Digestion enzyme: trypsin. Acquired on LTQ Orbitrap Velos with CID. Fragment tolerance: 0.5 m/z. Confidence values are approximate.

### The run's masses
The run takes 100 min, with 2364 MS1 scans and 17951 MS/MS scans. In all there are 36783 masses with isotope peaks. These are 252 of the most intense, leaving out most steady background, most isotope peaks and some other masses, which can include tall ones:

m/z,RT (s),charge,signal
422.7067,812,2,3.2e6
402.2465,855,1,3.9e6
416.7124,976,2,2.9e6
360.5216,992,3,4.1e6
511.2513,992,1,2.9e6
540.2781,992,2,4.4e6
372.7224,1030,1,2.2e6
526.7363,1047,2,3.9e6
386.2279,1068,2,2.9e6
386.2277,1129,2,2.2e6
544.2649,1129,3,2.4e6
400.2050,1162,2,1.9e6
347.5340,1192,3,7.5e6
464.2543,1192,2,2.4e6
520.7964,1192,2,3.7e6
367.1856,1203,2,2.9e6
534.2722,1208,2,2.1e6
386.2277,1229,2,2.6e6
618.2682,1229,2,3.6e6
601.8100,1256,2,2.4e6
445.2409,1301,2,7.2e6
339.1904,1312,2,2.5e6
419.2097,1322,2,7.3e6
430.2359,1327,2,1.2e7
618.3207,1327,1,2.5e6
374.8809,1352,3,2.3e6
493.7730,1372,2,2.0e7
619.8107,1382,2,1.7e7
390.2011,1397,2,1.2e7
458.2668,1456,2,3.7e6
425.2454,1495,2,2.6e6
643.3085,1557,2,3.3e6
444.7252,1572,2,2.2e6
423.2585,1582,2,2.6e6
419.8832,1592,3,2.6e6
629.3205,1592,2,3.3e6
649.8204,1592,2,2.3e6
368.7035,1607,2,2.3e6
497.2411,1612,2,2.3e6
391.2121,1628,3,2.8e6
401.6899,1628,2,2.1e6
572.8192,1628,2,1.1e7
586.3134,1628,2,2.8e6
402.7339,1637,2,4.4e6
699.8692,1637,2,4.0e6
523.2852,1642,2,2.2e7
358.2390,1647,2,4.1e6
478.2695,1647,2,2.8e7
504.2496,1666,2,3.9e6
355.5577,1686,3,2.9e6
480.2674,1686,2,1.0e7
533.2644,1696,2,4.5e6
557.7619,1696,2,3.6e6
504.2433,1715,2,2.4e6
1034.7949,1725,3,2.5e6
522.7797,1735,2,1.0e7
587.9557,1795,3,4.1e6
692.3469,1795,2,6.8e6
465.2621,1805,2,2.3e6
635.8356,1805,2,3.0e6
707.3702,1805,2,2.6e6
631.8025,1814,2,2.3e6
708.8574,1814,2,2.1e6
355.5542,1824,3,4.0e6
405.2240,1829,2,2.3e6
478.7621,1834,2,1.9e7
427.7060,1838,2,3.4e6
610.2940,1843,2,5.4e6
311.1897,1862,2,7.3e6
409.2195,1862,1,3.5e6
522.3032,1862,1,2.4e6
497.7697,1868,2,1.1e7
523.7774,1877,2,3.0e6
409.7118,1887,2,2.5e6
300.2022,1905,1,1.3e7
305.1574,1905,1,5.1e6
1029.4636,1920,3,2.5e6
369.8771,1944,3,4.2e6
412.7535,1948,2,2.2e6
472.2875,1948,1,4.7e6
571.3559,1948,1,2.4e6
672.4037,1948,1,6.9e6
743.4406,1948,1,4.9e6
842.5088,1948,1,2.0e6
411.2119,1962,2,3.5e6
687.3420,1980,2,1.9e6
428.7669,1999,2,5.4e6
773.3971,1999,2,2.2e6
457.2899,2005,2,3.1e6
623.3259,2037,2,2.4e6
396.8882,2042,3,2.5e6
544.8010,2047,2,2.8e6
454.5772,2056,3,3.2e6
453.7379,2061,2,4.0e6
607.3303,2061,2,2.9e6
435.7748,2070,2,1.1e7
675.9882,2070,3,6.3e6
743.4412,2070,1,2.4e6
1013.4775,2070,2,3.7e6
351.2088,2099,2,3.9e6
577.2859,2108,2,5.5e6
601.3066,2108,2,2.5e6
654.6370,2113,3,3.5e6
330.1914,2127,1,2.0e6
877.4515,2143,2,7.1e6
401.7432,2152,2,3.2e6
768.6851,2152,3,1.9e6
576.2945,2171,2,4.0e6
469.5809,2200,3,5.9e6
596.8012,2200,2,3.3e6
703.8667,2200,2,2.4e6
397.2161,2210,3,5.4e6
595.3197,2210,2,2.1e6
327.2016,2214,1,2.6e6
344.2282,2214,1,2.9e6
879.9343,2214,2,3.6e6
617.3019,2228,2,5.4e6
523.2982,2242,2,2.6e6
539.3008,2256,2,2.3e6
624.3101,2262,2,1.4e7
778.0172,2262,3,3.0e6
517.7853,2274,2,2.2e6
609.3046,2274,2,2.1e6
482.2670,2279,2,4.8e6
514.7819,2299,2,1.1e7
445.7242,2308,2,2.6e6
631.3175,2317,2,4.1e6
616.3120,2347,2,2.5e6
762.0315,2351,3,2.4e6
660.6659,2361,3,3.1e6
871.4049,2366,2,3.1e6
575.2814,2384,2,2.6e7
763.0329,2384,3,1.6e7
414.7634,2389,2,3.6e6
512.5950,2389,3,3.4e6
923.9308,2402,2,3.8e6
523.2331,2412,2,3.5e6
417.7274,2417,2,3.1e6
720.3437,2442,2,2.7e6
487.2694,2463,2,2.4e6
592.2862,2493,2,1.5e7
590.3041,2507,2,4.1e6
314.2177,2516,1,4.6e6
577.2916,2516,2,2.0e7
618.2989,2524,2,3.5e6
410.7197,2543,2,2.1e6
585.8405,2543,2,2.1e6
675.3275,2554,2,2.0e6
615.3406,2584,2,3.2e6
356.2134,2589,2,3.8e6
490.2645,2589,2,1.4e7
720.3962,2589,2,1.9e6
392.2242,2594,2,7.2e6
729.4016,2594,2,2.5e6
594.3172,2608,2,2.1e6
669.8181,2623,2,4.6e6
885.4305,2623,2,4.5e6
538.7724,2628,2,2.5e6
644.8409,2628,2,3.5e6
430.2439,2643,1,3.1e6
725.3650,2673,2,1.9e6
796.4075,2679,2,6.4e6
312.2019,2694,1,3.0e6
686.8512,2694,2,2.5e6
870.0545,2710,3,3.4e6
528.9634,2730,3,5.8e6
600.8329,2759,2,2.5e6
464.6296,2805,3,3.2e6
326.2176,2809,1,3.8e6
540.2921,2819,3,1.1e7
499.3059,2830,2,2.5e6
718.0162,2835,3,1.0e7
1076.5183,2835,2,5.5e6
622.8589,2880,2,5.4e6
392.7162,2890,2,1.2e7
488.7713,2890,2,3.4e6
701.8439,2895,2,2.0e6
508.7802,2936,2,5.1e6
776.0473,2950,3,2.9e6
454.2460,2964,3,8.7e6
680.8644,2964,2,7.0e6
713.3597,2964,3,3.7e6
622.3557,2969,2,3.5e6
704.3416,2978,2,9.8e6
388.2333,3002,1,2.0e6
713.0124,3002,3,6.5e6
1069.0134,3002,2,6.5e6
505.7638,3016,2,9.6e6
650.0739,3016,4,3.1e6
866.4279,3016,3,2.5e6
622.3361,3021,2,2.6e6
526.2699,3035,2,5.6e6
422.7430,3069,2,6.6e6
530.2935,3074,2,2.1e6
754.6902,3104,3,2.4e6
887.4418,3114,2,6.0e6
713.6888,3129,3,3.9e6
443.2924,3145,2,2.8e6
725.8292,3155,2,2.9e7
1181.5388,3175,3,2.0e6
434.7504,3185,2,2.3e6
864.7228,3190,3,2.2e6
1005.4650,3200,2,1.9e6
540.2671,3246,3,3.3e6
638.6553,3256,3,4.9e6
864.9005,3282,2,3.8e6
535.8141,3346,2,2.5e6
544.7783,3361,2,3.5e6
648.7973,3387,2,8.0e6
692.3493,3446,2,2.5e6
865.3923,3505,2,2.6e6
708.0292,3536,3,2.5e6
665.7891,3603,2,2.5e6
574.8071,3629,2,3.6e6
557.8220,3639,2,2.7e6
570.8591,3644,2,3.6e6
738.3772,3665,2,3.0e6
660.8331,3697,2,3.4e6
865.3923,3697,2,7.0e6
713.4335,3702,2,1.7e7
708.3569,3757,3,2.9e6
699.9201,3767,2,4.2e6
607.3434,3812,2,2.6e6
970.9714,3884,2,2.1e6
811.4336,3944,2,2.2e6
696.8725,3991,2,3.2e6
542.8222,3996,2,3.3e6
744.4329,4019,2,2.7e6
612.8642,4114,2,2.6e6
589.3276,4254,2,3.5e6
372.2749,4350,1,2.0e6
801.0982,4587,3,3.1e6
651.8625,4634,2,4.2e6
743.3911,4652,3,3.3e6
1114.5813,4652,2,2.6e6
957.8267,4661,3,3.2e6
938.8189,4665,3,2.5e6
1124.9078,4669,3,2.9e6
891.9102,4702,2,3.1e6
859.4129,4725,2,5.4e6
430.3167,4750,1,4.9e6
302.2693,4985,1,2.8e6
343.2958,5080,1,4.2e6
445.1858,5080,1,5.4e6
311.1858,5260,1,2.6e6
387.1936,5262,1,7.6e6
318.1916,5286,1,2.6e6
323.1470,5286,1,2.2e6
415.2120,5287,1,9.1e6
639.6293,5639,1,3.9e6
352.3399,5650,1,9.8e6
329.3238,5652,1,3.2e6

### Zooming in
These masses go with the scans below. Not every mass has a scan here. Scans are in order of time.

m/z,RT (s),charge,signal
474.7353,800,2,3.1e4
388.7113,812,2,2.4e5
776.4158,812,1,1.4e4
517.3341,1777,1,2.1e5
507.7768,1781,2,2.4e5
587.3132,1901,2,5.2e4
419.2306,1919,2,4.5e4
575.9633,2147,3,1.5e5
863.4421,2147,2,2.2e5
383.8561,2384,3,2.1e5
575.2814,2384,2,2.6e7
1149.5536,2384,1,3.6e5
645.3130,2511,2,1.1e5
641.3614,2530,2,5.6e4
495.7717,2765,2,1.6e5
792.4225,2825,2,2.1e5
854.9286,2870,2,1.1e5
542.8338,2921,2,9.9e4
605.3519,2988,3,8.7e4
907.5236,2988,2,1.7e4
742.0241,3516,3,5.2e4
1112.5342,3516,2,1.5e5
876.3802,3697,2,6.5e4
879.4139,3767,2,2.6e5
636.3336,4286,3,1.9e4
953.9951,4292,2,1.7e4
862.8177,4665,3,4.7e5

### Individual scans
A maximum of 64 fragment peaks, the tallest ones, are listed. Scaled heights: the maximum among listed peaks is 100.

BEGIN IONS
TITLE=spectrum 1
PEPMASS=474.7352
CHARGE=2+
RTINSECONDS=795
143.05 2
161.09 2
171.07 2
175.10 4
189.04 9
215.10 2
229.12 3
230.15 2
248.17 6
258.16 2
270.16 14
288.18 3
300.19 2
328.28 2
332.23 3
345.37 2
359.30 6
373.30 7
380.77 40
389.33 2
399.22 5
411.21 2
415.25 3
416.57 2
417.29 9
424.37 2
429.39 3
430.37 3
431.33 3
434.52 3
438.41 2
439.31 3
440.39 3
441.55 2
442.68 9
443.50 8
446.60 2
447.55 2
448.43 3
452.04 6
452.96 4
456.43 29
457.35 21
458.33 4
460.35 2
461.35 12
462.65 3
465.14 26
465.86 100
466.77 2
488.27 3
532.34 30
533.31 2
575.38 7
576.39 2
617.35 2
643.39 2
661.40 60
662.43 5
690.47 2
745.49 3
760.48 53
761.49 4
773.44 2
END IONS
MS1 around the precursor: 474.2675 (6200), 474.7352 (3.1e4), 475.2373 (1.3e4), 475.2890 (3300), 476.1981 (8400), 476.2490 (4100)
Explained peaks: 161.09 a2, 171.07 b2-H2O, 189.04 b2, 270.16 b3-H2O, 288.18 b3, 332.23 y3, 380.77 y7++, 399.22 b4-H2O, 417.29 b4, 431.33 y8++, 461.35 y4, 465.86 precursor-H2O++, 488.27 b5, 532.34 y5, 533.31 y5 13C, 617.35 b6, 643.39 y6-H2O, 661.40 y6, 662.43 y6 13C, 760.48 y7, 761.49 y7 13C
Candidates, best first: {"STVEAENAK": "95%"}

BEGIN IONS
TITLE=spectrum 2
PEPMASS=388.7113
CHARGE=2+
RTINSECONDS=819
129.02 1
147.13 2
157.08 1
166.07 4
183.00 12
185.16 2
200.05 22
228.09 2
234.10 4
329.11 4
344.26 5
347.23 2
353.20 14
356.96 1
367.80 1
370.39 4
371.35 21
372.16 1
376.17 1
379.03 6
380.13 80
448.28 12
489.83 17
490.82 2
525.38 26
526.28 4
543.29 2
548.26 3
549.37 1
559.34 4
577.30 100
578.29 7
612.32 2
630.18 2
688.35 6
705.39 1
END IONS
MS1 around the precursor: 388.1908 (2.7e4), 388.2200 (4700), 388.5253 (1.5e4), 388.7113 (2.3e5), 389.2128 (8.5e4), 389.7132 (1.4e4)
Explained peaks: 147.13 y1, 183.00 b2-NH3, 200.05 b2, 234.10 y2, 329.11 b3, 344.26 y6-H2O++, 347.23 y3, 353.20 y6++, 380.13 precursor-H2O++, 448.28 y4, 525.38 b5-H2O, 543.29 b5, 559.34 y5-H2O, 577.30 y5, 578.29 y5 13C, 612.32 b6-H2O, 630.18 b6, 688.35 y6-NH3
Candidates, best first: {"AQETLSK": "99%"}

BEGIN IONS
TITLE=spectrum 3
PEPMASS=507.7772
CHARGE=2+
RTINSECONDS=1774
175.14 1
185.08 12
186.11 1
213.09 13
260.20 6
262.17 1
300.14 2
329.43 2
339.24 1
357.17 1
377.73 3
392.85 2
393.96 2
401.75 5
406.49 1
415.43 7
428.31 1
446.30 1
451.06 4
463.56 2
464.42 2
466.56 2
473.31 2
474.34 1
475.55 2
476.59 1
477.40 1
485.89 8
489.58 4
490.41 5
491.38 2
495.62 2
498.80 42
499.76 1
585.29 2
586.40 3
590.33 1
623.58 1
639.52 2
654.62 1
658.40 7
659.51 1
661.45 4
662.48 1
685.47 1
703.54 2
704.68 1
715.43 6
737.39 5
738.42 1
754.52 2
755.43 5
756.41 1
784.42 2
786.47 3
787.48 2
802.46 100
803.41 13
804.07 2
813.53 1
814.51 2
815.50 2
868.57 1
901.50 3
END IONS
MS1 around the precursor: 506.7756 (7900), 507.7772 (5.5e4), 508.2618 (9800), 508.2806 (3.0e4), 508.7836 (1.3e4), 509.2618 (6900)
Explained peaks: 185.08 a2, 213.09 b2, 260.20 y2, 300.14 b3, 401.75 y8++, 498.80 precursor-H2O++, 658.40 y6, 659.51 y6 13C, 715.43 y7, 737.39 b8-H2O, 738.42 b8-H2O 13C, 755.43 b8, 756.41 b8 13C, 802.46 y8, 803.41 y8 13C, 901.50 y9
Candidates, best first: {"IVSGPDADIK": "95%"}

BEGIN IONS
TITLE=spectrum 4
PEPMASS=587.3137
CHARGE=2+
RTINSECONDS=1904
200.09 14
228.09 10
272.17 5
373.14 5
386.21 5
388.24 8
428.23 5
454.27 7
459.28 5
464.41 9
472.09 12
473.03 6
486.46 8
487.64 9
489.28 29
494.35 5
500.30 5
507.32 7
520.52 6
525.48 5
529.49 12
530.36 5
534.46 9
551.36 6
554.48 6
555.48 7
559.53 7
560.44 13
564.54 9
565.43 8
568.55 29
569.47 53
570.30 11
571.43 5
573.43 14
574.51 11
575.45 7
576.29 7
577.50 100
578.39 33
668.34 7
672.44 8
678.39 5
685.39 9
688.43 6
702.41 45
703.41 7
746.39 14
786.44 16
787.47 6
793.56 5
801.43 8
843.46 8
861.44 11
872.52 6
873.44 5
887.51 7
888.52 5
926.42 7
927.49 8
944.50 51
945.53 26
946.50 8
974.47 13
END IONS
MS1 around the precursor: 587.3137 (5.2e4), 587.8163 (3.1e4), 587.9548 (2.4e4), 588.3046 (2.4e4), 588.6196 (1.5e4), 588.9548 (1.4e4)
Explained peaks: 373.14 b4, 388.24 y3, 454.27 b5-H2O, 489.28 y4, 668.34 b7-NH3, 685.39 b7, 702.41 y6, 703.41 y6 13C, 786.44 b8, 787.47 b8 13C, 801.43 y7
Candidates, best first: {"VGDTVNVTVNR": "70%"}

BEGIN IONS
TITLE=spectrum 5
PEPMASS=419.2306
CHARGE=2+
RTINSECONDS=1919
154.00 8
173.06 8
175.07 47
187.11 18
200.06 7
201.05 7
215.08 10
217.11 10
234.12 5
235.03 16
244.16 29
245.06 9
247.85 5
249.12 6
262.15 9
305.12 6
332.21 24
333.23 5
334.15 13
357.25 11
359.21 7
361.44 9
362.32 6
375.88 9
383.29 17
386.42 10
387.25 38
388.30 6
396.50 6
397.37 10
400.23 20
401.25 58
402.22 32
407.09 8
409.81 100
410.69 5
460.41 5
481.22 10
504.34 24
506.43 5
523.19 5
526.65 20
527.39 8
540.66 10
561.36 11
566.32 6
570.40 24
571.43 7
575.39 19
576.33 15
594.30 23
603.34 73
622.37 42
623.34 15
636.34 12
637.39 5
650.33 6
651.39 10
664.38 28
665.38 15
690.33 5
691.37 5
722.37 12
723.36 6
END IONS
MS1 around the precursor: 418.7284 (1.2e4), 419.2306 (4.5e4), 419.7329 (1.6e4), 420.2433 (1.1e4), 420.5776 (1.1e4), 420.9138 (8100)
Explained peaks: 244.16 y2, 249.12 a2, 334.15 b3, 357.25 y3, 409.81 precursor-H2O++, 481.22 b4, 504.34 y4, 561.36 y5, 566.32 a5, 594.30 b5
Candidates, best first: {"IYGM(+15.99)LPK": "85%"}

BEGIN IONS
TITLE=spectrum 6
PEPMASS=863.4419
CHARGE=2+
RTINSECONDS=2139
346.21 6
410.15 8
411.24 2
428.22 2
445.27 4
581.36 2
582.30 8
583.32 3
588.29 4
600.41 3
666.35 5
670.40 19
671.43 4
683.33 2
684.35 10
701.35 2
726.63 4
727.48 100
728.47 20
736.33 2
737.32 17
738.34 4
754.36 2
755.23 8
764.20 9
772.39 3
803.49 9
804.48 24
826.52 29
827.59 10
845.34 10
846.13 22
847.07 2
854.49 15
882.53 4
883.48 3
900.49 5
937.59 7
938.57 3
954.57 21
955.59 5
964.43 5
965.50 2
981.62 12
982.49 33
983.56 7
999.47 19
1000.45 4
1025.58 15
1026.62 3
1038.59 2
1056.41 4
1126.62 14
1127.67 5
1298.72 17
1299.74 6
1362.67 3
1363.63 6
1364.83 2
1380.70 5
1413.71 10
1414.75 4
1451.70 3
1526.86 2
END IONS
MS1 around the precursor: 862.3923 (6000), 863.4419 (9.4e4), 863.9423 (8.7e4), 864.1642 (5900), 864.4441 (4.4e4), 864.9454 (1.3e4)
Explained peaks: 346.21 y3, 410.15 b4-H2O, 445.27 y4, 582.30 b6-H2O, 600.41 b6, 670.40 y6, 671.43 y6 13C, 683.33 b7-H2O, 684.35 b7-NH3, 701.35 b7, 727.48 y7, 728.47 y7 13C, 754.36 b8-H2O, 764.20 y15++, 772.39 b8, 826.52 y8, 827.59 y8 13C, 854.49 precursor-H2O++, 882.53 b9-H2O, 900.49 b9, 937.59 y9-NH3, 938.57 y9-NH3 13C, 954.57 y9, 955.59 y9 13C, 981.62 b10-H2O, 982.49 b10-NH3, 983.56 b10-NH3 13C, 999.47 b10, 1000.45 b10 13C, 1025.58 y10, 1026.62 y10 13C, 1038.59 b11-H2O, 1056.41 b11, 1126.62 y11, 1127.67 y11 13C, 1298.72 y13, 1299.74 y13 13C, 1362.67 b14-H2O, 1363.63 b14-NH3, 1364.83 b14-NH3 13C, 1380.70 b14, 1413.71 y14, 1414.75 y14 13C, 1451.70 b15, 1526.86 y15
Candidates, best first: {"QAIDGDTAQVGPQVAQK": "99%"}

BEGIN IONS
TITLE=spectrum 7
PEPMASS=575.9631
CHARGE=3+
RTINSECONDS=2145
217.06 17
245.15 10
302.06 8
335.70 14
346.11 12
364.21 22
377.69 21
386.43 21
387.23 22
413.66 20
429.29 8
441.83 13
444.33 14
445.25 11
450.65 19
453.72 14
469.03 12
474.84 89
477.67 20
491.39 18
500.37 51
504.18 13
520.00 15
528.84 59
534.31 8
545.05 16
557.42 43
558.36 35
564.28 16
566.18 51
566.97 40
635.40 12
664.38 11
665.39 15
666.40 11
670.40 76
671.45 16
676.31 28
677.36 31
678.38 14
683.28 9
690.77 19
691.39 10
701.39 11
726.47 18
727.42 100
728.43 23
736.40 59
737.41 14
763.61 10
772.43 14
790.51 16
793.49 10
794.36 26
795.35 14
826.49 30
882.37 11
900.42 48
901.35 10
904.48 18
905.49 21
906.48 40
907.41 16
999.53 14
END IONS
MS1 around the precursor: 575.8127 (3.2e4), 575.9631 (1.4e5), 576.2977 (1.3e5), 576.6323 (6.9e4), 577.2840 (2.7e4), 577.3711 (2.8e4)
The same neutral mass as scan 6, in a different charge state and at about the same time. The peaks in common include scan 6's b7, b8, b9, b10, y3, y6, y7 and y8.
Explained peaks: 346.11 y3, 413.66 y8++, 450.65 b9++, 477.67 y9++, 500.37 b10++, 528.84 b11++, 670.40 y6, 671.45 y6 13C, 683.28 b7-H2O, 690.77 b14++, 701.39 b7, 726.47 b15++, 727.42 y7, 728.43 y7 13C, 772.43 b8, 790.51 b16++ or y16-H2O++, 826.49 y8, 900.42 b9, 901.35 b9 13C, 999.53 b10
Candidates, best first: {"QAIDGDTAQVGPQVAQK": "99%"}

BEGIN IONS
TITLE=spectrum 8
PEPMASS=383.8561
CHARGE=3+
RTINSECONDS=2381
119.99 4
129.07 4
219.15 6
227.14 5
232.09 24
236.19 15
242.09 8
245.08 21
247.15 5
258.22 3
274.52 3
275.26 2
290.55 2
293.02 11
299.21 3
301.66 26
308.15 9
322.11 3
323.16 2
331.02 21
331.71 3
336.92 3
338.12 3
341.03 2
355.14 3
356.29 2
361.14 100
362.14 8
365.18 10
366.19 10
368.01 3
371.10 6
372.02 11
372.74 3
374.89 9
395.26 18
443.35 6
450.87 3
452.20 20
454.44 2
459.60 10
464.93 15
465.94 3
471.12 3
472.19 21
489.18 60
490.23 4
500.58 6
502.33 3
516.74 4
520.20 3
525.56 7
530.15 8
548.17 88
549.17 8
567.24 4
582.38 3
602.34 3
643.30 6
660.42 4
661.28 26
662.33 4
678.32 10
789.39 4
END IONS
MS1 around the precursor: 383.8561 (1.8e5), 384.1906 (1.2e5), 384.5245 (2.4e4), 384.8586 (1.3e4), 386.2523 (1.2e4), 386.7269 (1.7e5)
Explained peaks: 119.99 imm(F), 219.15 a2, 232.09 y2, 245.08 y4++, 247.15 b2, 301.66 y5++, 331.02 b6++, 361.14 y3, 366.19 y6++, 452.20 y8++, 459.60 b8++, 472.19 y4-NH3, 489.18 y4, 490.23 y4 13C, 530.15 b5-H2O, 548.17 b5, 549.17 b5 13C, 602.34 y5, 643.30 b6-H2O, 661.28 b6, 662.33 b6 13C, 789.39 b7
Candidates, best first: {"VFDGELQEGR": "99%"}

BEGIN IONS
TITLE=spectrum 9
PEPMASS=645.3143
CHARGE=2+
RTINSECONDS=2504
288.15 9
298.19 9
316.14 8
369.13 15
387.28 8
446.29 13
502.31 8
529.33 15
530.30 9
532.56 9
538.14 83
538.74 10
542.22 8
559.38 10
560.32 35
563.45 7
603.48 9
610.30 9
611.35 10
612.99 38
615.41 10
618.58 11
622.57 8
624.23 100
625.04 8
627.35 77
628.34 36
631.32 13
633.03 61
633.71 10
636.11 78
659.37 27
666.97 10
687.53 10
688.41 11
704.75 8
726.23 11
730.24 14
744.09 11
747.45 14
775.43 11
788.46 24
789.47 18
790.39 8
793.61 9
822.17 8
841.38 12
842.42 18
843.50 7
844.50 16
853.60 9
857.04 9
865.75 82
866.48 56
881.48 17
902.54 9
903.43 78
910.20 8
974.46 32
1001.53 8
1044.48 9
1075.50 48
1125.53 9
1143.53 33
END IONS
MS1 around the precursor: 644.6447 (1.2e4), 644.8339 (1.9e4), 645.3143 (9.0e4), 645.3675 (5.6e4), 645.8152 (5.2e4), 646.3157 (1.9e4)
Explained peaks: 288.15 a3, 298.19 b3-H2O, 316.14 b3, 369.13 b4-H2O, 387.28 b4, 446.29 y4, 502.31 b5, 538.14 y10++, 542.22 y5-H2O, 560.32 y5, 631.32 b6, 636.11 precursor-H2O++, 659.37 y6, 730.24 b7, 788.46 y7, 844.50 b8, 903.43 y8, 974.46 y9, 1044.48 b10, 1075.50 y10, 1125.53 b11-H2O, 1143.53 b11
Candidates, best first: {"DVTADEVNEAVK": "99%"}

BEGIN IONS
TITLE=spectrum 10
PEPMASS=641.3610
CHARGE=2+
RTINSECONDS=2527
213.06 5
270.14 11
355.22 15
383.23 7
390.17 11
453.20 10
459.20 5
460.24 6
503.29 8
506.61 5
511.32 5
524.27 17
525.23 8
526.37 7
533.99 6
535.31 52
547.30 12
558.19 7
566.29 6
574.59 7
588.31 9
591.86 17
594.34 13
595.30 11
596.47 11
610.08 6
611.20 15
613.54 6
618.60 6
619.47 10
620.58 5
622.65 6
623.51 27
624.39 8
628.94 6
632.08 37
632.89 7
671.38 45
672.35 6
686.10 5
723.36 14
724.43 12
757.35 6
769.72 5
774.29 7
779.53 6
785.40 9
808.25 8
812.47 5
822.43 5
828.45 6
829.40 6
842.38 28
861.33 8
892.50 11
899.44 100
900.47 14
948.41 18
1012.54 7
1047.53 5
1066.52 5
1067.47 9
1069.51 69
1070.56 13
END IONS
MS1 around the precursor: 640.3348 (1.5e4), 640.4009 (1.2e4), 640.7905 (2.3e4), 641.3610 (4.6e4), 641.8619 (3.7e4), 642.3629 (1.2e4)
Explained peaks: 213.06 b2, 270.14 b3, 355.22 a4, 383.23 b4, 390.17 y3, 503.29 y4, 535.31 y11++, 591.86 y12++, 594.34 b7-NH3, 611.20 b7, 632.08 precursor-H2O++, 671.38 y6, 672.35 y6 13C, 779.53 b9, 785.40 y7, 842.38 y8, 892.50 b10, 899.44 y9, 900.47 y9 13C, 1012.54 y10, 1069.51 y11, 1070.56 y11 13C
Candidates, best first: {"VIGLGGNPALNEK": "99%"}

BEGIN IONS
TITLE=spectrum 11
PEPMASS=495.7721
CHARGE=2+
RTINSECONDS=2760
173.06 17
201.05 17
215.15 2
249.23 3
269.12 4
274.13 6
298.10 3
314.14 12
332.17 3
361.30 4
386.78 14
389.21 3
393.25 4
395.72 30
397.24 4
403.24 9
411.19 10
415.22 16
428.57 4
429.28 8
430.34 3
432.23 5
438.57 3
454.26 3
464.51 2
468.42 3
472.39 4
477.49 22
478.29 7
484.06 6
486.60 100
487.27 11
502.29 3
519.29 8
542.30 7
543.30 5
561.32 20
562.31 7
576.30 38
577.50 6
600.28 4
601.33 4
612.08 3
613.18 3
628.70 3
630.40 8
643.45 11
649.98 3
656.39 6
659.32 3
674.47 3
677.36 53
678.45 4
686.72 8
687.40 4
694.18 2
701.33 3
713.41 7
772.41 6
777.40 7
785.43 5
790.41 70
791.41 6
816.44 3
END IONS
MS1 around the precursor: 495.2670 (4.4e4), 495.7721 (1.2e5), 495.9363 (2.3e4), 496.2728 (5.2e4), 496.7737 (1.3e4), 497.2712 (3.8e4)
Explained peaks: 173.06 a2, 201.05 b2, 314.14 b3, 361.30 y2, 386.78 y7-H2O++, 395.72 y7++, 397.24 b4-H2O, 415.22 b4, 432.23 y3, 454.26 b5-H2O, 472.39 b5, 486.60 precursor-H2O++, 502.29 y4-NH3, 519.29 y4, 576.30 y5, 630.40 b7, 659.32 y6-H2O, 677.36 y6, 678.45 y6 13C, 772.41 y7-H2O, 790.41 y7, 791.41 y7 13C, 816.44 b8
Candidates, best first: {"SILTGSAWR": "99%"}

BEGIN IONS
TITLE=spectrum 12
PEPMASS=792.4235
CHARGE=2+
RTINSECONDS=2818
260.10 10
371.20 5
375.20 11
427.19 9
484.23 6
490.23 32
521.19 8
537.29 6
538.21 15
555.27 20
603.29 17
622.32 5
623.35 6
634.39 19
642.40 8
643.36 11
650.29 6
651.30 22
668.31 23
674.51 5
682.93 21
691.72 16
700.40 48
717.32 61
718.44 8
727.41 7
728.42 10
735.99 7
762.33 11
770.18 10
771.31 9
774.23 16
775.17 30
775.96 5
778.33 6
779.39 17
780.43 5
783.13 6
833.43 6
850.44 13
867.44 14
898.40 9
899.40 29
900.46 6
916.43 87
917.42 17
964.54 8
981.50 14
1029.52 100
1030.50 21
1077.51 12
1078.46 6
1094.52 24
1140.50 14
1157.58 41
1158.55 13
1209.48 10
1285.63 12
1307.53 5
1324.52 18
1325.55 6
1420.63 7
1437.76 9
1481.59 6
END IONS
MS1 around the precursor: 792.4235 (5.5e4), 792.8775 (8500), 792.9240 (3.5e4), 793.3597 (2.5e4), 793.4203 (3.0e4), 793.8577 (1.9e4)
Explained peaks: 260.10 y2, 375.20 y3, 427.19 b4, 490.23 y4, 537.29 b5-H2O, 538.21 b5-NH3, 555.27 b5, 603.29 y5, 634.39 y11-H2O++, 643.36 y11++, 650.29 b6-H2O, 651.30 b6-NH3, 668.31 b6, 700.40 y12++, 717.32 y6, 718.44 y6 13C, 735.99 y13++, 778.33 b7-H2O, 779.39 b7-NH3, 780.43 b7-NH3 13C, 850.44 b8-NH3, 867.44 b8, 898.40 y8-H2O, 899.40 y8-NH3, 900.46 y8-NH3 13C, 916.43 y8, 917.42 y8 13C, 964.54 b9-NH3, 981.50 b9, 1029.52 y9, 1030.50 y9 13C, 1077.51 b10-NH3, 1078.46 b10-NH3 13C, 1094.52 b10, 1140.50 y10-NH3, 1157.58 y10, 1158.55 y10 13C, 1209.48 b11, 1285.63 y11, 1307.53 b12-NH3, 1324.52 b12, 1325.55 b12 13C, 1420.63 b13-NH3, 1437.76 b13
Candidates, best first: {"LANQQLQANIDDLK": "99%"}

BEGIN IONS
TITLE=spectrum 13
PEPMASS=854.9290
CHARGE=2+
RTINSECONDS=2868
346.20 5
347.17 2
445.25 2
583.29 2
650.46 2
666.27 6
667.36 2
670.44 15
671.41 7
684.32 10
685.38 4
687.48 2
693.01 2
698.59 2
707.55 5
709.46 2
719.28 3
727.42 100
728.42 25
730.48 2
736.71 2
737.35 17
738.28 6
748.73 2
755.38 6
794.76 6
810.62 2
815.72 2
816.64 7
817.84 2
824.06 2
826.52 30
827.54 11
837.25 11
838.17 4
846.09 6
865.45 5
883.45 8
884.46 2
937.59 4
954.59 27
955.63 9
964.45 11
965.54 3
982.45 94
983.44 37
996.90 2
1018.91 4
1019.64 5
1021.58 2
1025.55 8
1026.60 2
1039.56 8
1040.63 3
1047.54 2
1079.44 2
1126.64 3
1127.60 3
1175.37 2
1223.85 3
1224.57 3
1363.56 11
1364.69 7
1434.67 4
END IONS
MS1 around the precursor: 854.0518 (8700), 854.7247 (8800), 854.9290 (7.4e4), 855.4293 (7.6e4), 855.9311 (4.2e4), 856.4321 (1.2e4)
Against scan 7, this peptide measures about 17.02 Da lighter. Shared peaks include that scan's y3, y6, y7 and y8. Shifted by that mass: scan 7's b7 to 684.32, b8 to 755.38, b9 to 883.45, b10 to 982.45.
Explained peaks: 346.20 y3, 445.25 y4, 583.29 b6, 666.27 b7-H2O, 670.44 y6, 671.41 y6 13C, 684.32 b7, 685.38 b7 13C, 707.55 y14++, 709.46 y7-H2O, 727.42 y7, 728.42 y7 13C, 737.35 b8-H2O, 755.38 b8, 826.52 y8, 827.54 y8 13C, 846.09 precursor-H2O++, 865.45 b9-H2O, 883.45 b9, 884.46 b9 13C, 937.59 y9-NH3, 954.59 y9, 955.63 y9 13C, 964.45 b10-H2O, 982.45 b10, 983.44 b10 13C, 1021.58 b11-H2O, 1025.55 y10, 1026.60 y10 13C, 1039.56 b11, 1040.63 b11 13C, 1126.64 y11, 1224.57 y12-NH3, 1363.56 b14, 1364.69 b14 13C, 1434.67 b15
Candidates, best first: {"(-17.03)-QAIDGDTAQVGPQVAQK": "99%"}

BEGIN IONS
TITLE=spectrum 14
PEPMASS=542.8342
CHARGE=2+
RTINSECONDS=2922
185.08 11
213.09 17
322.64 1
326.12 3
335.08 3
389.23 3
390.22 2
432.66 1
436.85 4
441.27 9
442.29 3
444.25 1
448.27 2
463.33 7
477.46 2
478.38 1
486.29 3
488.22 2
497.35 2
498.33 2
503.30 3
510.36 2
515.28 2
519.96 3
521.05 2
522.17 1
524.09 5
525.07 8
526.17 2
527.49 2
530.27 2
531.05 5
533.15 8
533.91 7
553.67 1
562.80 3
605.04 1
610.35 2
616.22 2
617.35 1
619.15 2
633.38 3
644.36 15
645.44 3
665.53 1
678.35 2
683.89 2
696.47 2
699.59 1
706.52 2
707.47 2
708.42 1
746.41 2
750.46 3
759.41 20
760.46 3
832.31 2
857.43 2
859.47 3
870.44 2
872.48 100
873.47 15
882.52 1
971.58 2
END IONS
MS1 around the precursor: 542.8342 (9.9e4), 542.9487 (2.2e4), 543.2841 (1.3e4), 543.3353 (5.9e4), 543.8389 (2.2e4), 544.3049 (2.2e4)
Explained peaks: 185.08 a2, 213.09 b2, 326.12 b3, 335.08 y3, 436.85 y8++, 441.27 b4, 442.29 b4 13C, 486.29 y9++, 510.36 a5, 530.27 y5-NH3, 644.36 y6, 645.44 y6 13C, 750.46 b7, 759.41 y7, 760.46 y7 13C, 872.48 y8, 873.47 y8 13C, 971.58 y9
Candidates, best first: {"IVIDPVISTK": "90%"}

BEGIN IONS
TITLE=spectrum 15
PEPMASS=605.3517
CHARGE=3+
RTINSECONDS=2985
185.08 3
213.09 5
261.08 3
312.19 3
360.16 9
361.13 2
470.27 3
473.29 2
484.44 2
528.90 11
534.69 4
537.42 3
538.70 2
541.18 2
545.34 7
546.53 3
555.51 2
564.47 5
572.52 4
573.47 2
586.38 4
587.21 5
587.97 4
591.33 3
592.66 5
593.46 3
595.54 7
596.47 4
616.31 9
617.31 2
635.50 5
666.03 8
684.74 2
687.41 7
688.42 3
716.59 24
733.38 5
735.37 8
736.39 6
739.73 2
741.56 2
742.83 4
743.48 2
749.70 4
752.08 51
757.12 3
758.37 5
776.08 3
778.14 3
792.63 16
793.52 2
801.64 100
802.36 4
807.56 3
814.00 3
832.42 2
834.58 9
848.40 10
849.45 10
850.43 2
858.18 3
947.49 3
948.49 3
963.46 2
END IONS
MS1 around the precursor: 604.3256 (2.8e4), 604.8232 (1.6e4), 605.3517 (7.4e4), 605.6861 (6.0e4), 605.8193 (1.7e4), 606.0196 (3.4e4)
Explained peaks: 185.08 a2, 213.09 b2, 312.19 b3, 537.42 y11++, 545.34 y5, 546.53 y5 13C, 616.31 y6, 617.31 y6 13C, 687.41 y7, 688.42 y7 13C, 716.59 y14++, 752.08 y15++, 758.37 y8, 792.63 y16-H2O++, 801.64 y16++, 834.58 b17++
Candidates, best first: {"VLVATEKPFAAAAVEGIK": "99%"}

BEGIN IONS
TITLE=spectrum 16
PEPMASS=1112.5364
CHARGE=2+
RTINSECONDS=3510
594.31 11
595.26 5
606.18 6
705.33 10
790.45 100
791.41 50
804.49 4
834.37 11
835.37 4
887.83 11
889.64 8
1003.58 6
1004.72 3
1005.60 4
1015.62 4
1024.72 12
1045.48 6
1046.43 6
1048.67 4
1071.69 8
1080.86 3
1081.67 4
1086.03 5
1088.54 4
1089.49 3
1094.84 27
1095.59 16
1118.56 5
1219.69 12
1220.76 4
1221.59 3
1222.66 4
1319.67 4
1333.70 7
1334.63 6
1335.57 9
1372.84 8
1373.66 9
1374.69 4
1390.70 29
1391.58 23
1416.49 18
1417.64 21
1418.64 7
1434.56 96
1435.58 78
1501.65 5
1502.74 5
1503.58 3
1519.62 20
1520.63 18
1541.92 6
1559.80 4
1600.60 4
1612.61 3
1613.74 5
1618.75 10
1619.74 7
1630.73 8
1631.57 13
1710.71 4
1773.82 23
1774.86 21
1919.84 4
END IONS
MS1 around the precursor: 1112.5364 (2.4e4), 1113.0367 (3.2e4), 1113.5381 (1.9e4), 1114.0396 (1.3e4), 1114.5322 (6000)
Explained peaks: 594.31 y6, 595.26 y6 13C, 606.18 b5, 705.33 b6, 790.45 y8, 791.41 y8 13C, 834.37 b7, 835.37 b7 13C, 889.64 y9, 1003.58 y10, 1004.72 y10 13C, 1088.54 b10-H2O, 1118.56 y11, 1219.69 y12, 1220.76 y12 13C, 1333.70 y13, 1334.63 y13 13C, 1335.57 b12, 1373.66 y14-NH3, 1374.69 y14-NH3 13C, 1390.70 y14, 1391.58 y14 13C, 1416.49 b13-H2O, 1417.64 b13-NH3, 1418.64 b13-NH3 13C, 1434.56 b13, 1435.58 b13 13C, 1501.65 y15-H2O, 1519.62 y15, 1520.63 y15 13C, 1613.74 b15-NH3, 1618.75 y16, 1619.74 y16 13C, 1630.73 b15, 1919.84 b18
Candidates, best first: {"DYDVLVEGNTDNVPVSTTSAK": "99%"}

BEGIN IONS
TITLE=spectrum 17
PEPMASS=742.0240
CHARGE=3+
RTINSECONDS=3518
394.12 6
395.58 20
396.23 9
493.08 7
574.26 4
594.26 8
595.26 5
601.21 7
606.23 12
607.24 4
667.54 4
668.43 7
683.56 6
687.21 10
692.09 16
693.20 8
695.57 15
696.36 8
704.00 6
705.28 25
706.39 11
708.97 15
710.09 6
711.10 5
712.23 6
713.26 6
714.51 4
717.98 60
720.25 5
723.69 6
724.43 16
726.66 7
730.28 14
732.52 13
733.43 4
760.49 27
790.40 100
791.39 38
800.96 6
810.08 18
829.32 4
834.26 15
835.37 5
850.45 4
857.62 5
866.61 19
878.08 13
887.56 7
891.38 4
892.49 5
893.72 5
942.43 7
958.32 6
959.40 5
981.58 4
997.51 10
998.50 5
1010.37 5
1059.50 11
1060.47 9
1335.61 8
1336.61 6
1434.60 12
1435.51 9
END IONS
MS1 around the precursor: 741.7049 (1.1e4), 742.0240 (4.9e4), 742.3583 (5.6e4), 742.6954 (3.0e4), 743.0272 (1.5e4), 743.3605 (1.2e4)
The same neutral mass as scan 16, at another charge and at about the same time. Recurring here: scan 16's b5, b6, b7, b12, b13, y6 and y8.
Explained peaks: 394.12 b3, 395.58 y8++, 493.08 b4, 594.26 y6, 606.23 b5, 607.24 b5 13C, 667.54 y13++, 668.43 b12++, 695.57 y14++, 705.28 b6, 706.39 b6 13C, 708.97 b13-H2O++, 717.98 b13++, 760.49 y15++, 790.40 y8, 791.39 y8 13C, 810.08 y16++, 834.26 b7, 835.37 b7 13C, 850.45 b16-H2O++, 866.61 y17++, 891.38 b8, 1335.61 b12, 1336.61 b12 13C, 1434.60 b13, 1435.51 b13 13C
Candidates, best first: {"DYDVLVEGNTDNVPVSTTSAK": "99%"}

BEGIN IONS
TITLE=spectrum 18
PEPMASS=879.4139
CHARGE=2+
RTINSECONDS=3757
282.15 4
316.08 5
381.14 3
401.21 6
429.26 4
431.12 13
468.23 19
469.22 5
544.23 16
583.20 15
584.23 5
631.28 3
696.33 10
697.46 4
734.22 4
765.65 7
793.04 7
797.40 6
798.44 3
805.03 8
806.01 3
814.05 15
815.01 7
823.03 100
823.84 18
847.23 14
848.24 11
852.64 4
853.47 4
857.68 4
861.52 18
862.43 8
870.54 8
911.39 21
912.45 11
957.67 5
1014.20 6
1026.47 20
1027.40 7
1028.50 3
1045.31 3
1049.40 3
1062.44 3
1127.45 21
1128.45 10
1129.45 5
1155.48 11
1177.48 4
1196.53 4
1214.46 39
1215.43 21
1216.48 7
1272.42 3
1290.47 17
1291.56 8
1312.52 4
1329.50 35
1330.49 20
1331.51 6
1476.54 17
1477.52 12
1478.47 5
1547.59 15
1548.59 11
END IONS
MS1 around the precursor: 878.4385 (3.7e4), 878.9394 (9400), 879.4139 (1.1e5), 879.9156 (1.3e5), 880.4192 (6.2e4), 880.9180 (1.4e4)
Explained peaks: 282.15 b3, 381.14 y3, 401.21 a4, 429.26 b4, 468.23 y4, 469.22 y4 13C, 544.23 b5, 583.20 y5, 584.23 y5 13C, 631.28 b6, 696.33 y6, 697.46 y6 13C, 797.40 y7, 798.44 y7 13C, 823.03 y15++, 847.23 b8, 870.54 precursor-H2O++, 911.39 y8, 912.45 y8 13C, 1026.47 y9, 1027.40 y9 13C, 1045.31 b10-NH3, 1062.44 b10, 1127.45 y10, 1128.45 y10 13C, 1196.53 y11-H2O, 1214.46 y11, 1215.43 y11 13C, 1272.42 b12-H2O, 1290.47 b12, 1291.56 b12 13C, 1312.52 y12-NH3, 1329.50 y12, 1330.49 y12 13C, 1476.54 y13, 1477.52 y13 13C, 1547.59 y14, 1548.59 y14 13C
Candidates, best first: {"LPAFDSTDNTLDSSFK": "99%"}

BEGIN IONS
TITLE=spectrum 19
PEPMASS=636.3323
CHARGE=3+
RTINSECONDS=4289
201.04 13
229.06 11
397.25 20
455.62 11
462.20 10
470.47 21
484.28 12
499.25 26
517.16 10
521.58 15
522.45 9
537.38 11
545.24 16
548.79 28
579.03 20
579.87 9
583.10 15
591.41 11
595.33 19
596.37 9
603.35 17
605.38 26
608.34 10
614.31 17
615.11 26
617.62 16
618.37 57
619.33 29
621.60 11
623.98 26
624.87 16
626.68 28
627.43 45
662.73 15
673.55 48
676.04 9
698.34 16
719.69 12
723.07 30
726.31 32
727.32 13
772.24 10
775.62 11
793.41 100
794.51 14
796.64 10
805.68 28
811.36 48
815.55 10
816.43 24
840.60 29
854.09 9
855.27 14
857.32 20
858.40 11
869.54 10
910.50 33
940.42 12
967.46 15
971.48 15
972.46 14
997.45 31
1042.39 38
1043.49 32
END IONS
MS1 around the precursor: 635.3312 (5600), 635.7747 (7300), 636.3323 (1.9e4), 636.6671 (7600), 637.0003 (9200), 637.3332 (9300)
Explained peaks: 484.28 b9++, 499.25 y9++, 548.79 y10++ or b10-H2O++, 605.38 y11++, 662.73 y12++, 698.34 b6, 719.69 y13++, 793.41 y7, 794.51 y7 13C, 811.36 b7, 840.60 y15++, 910.50 b8, 940.42 y8, 967.46 b9, 997.45 y9
Candidates, best first: {"VQELLDIVGM(+15.99)PSDAIYK": "99%"}

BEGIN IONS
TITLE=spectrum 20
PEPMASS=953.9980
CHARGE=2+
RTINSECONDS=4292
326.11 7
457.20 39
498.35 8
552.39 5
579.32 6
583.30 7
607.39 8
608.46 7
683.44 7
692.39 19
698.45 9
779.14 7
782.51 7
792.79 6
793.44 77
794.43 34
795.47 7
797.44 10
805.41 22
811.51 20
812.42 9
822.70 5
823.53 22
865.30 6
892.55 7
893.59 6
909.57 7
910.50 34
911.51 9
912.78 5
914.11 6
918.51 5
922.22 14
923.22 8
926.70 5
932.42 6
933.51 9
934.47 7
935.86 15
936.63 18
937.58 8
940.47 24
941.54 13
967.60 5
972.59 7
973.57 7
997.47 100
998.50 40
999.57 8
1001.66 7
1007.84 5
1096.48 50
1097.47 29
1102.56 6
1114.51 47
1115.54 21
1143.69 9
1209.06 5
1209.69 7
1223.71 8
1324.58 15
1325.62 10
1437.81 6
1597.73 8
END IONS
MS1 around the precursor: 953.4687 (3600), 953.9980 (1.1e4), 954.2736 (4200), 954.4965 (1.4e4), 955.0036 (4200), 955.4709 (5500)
The same neutral mass as scan 19, in a different charge state and at about the same time. Shared peaks include that scan's b6, b7, b8, b9, y7, y8 and y9.
Explained peaks: 583.30 b5, 698.45 b6, 793.44 y7, 794.43 y7 13C, 811.51 b7, 812.42 b7 13C, 892.55 b8-H2O, 910.50 b8, 911.51 b8 13C, 940.47 y8, 941.54 y8 13C, 967.60 b9, 997.47 y9, 998.50 y9 13C, 1096.48 y10, 1097.47 y10 13C, 1114.51 b10, 1115.54 b10 13C, 1209.69 y11, 1324.58 y12, 1325.62 y12 13C, 1437.81 y13, 1597.73 b15
Candidates, best first: {"VQELLDIVGM(+15.99)PSDAIYK": "99%"}

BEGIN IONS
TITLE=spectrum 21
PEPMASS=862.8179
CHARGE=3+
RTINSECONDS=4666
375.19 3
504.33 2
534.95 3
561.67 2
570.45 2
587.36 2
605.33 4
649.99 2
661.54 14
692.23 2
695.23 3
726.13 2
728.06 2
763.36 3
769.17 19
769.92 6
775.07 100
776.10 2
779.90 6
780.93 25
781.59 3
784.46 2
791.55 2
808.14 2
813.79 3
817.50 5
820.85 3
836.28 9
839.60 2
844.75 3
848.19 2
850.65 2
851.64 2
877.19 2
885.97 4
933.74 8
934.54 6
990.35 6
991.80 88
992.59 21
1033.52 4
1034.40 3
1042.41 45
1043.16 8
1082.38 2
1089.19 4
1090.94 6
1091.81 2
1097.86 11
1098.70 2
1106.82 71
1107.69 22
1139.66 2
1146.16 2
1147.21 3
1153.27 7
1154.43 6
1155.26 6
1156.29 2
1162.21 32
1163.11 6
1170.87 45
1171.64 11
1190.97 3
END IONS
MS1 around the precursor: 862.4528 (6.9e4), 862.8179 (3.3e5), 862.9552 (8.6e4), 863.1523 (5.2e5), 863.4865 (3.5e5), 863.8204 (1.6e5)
Explained peaks: 375.19 b3, 504.33 b4, 605.33 b5, 661.54 y19+++, 780.93 y22+++, 817.50 b7, 836.28 y16++, 991.80 y19++, 1042.41 y20++, 1106.82 y21++, 1170.87 y22++
Candidates, best first: {"FVQETPDVITATLDKTNLILAGVK": "90%"}

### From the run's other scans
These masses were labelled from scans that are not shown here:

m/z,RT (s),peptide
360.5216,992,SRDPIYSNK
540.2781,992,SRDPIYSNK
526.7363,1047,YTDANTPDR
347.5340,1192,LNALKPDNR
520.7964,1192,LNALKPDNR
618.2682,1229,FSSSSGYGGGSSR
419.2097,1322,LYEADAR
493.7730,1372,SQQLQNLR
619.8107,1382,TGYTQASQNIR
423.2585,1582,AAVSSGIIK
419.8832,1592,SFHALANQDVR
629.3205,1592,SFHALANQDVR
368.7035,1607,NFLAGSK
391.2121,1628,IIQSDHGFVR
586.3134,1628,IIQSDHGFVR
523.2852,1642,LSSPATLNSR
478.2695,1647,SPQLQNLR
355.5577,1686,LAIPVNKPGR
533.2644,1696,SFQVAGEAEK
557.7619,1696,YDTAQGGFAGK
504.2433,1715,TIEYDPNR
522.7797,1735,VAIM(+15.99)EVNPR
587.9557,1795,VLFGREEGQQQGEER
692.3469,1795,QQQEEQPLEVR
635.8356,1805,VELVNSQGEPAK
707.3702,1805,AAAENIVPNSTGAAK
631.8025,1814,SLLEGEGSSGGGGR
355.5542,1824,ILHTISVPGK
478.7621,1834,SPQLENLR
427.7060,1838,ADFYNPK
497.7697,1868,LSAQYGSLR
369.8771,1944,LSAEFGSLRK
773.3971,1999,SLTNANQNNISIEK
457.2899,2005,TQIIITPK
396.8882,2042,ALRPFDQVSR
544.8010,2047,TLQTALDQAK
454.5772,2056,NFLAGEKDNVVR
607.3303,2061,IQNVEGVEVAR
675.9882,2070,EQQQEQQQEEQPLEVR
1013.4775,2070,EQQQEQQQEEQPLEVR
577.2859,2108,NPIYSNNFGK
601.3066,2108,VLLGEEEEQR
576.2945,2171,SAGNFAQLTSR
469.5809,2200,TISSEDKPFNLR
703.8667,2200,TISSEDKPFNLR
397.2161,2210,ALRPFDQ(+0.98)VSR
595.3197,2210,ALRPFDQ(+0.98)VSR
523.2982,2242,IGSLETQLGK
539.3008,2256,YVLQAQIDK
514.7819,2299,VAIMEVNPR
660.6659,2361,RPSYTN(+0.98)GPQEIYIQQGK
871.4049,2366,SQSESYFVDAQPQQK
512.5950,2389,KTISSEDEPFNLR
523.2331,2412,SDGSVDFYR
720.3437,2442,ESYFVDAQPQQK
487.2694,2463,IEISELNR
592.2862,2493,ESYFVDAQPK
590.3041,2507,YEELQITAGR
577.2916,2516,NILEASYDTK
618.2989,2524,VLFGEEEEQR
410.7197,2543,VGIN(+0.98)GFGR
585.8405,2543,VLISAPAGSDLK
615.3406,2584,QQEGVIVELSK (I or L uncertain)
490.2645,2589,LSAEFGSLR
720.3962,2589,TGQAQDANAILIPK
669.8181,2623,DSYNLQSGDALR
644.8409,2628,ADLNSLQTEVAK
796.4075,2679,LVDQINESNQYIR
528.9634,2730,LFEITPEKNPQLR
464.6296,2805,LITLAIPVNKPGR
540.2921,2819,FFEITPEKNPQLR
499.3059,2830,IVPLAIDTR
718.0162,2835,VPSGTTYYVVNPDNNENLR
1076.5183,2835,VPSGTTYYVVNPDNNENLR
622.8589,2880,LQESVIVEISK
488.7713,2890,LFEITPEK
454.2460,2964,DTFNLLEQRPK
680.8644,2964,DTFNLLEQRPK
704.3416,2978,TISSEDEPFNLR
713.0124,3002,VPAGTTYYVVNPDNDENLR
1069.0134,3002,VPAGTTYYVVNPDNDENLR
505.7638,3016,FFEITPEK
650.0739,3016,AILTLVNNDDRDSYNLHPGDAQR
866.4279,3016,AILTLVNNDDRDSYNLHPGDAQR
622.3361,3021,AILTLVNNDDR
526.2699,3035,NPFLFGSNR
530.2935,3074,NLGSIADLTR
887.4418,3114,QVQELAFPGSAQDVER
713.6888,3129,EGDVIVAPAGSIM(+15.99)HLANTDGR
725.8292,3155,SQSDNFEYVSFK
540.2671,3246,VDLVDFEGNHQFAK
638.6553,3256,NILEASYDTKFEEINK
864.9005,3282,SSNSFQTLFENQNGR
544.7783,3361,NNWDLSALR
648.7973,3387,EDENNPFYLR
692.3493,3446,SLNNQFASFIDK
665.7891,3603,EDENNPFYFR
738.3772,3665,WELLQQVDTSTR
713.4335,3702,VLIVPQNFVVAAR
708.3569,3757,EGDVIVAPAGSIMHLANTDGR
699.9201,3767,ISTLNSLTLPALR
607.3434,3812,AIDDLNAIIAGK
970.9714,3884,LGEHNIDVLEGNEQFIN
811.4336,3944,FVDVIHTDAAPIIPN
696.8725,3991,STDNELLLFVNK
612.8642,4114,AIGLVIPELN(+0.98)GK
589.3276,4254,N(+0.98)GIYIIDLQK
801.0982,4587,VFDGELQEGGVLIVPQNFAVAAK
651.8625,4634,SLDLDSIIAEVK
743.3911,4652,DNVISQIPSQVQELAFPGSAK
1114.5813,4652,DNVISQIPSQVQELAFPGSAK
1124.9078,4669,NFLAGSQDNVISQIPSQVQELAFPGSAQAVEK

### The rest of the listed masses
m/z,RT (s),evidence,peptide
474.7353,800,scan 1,STVEAENAK
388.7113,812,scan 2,AQETLSK
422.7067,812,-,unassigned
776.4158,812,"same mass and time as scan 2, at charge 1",AQETLSK
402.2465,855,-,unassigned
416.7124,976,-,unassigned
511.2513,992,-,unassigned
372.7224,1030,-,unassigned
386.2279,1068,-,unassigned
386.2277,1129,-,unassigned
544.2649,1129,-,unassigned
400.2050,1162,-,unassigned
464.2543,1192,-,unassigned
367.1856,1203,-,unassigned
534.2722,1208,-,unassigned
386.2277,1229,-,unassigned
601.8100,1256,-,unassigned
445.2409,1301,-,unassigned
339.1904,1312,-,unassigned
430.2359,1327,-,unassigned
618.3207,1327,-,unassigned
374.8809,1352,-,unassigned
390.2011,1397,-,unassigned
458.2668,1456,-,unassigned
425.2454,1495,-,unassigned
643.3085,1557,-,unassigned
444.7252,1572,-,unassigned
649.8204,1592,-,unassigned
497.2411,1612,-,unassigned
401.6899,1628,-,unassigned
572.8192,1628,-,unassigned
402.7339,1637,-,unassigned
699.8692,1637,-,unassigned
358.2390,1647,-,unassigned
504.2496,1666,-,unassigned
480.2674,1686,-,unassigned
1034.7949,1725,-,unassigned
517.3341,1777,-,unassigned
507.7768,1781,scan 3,IVSGPDADIK
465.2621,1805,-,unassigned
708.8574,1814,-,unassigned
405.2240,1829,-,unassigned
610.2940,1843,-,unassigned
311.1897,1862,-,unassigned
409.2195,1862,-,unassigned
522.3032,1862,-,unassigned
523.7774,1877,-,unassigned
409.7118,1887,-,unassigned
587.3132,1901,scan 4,VGDTVNVTVNR (uncertain)
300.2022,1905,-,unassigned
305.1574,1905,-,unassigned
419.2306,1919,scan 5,IYGM(+15.99)LPK
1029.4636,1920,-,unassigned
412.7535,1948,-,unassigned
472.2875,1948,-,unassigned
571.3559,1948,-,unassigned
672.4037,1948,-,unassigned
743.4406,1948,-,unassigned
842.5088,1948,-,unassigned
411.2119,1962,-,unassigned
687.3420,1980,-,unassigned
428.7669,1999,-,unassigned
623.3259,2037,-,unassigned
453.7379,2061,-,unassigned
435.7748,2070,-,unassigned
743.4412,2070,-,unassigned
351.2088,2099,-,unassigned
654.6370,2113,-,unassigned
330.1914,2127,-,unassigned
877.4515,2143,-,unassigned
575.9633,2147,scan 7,QAIDGDTAQVGPQVAQK
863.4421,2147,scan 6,QAIDGDTAQVGPQVAQK
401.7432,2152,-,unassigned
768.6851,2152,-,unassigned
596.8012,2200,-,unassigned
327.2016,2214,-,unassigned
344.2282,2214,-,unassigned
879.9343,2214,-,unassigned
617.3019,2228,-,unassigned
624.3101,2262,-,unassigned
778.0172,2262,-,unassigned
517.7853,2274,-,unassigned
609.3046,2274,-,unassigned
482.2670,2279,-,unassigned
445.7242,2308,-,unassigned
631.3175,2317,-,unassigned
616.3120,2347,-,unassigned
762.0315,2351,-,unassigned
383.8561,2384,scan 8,VFDGELQEGR
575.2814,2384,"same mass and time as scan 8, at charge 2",VFDGELQEGR
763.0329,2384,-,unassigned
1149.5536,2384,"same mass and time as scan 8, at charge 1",VFDGELQEGR
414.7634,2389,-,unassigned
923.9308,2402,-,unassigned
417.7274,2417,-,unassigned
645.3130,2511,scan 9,DVTADEVNEAVK
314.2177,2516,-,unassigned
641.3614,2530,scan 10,VIGLGGNPALNEK
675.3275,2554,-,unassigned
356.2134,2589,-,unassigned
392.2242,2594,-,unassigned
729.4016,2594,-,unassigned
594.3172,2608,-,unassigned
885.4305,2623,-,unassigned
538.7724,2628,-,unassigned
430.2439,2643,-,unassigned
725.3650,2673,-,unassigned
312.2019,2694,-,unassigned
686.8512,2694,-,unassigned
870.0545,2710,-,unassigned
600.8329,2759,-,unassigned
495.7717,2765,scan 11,SILTGSAWR
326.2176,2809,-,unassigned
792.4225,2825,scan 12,LANQQLQANIDDLK
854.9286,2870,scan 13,(-17.03)-QAIDGDTAQVGPQVAQK
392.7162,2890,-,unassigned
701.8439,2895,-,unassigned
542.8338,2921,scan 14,IVIDPVISTK
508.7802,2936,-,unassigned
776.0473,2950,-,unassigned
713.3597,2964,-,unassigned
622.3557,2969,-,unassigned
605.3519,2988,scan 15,VLVATEKPFAAAAVEGIK
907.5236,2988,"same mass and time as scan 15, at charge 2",VLVATEKPFAAAAVEGIK
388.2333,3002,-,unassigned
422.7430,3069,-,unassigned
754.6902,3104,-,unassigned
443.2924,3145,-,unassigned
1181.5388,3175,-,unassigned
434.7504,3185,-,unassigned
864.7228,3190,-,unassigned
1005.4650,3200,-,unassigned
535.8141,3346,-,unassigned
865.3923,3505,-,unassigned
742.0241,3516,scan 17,DYDVLVEGNTDNVPVSTTSAK
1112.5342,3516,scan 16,DYDVLVEGNTDNVPVSTTSAK
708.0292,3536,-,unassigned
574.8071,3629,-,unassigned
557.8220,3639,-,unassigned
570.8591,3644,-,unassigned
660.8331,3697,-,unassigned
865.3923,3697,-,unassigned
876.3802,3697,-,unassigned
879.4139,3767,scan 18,LPAFDSTDNTLDSSFK
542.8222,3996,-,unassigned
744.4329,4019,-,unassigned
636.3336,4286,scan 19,VQELLDIVGM(+15.99)PSDAIYK
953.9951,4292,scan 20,VQELLDIVGM(+15.99)PSDAIYK
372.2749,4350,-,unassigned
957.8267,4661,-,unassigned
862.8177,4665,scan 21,FVQETPDVITATLDKTNLILAGVK
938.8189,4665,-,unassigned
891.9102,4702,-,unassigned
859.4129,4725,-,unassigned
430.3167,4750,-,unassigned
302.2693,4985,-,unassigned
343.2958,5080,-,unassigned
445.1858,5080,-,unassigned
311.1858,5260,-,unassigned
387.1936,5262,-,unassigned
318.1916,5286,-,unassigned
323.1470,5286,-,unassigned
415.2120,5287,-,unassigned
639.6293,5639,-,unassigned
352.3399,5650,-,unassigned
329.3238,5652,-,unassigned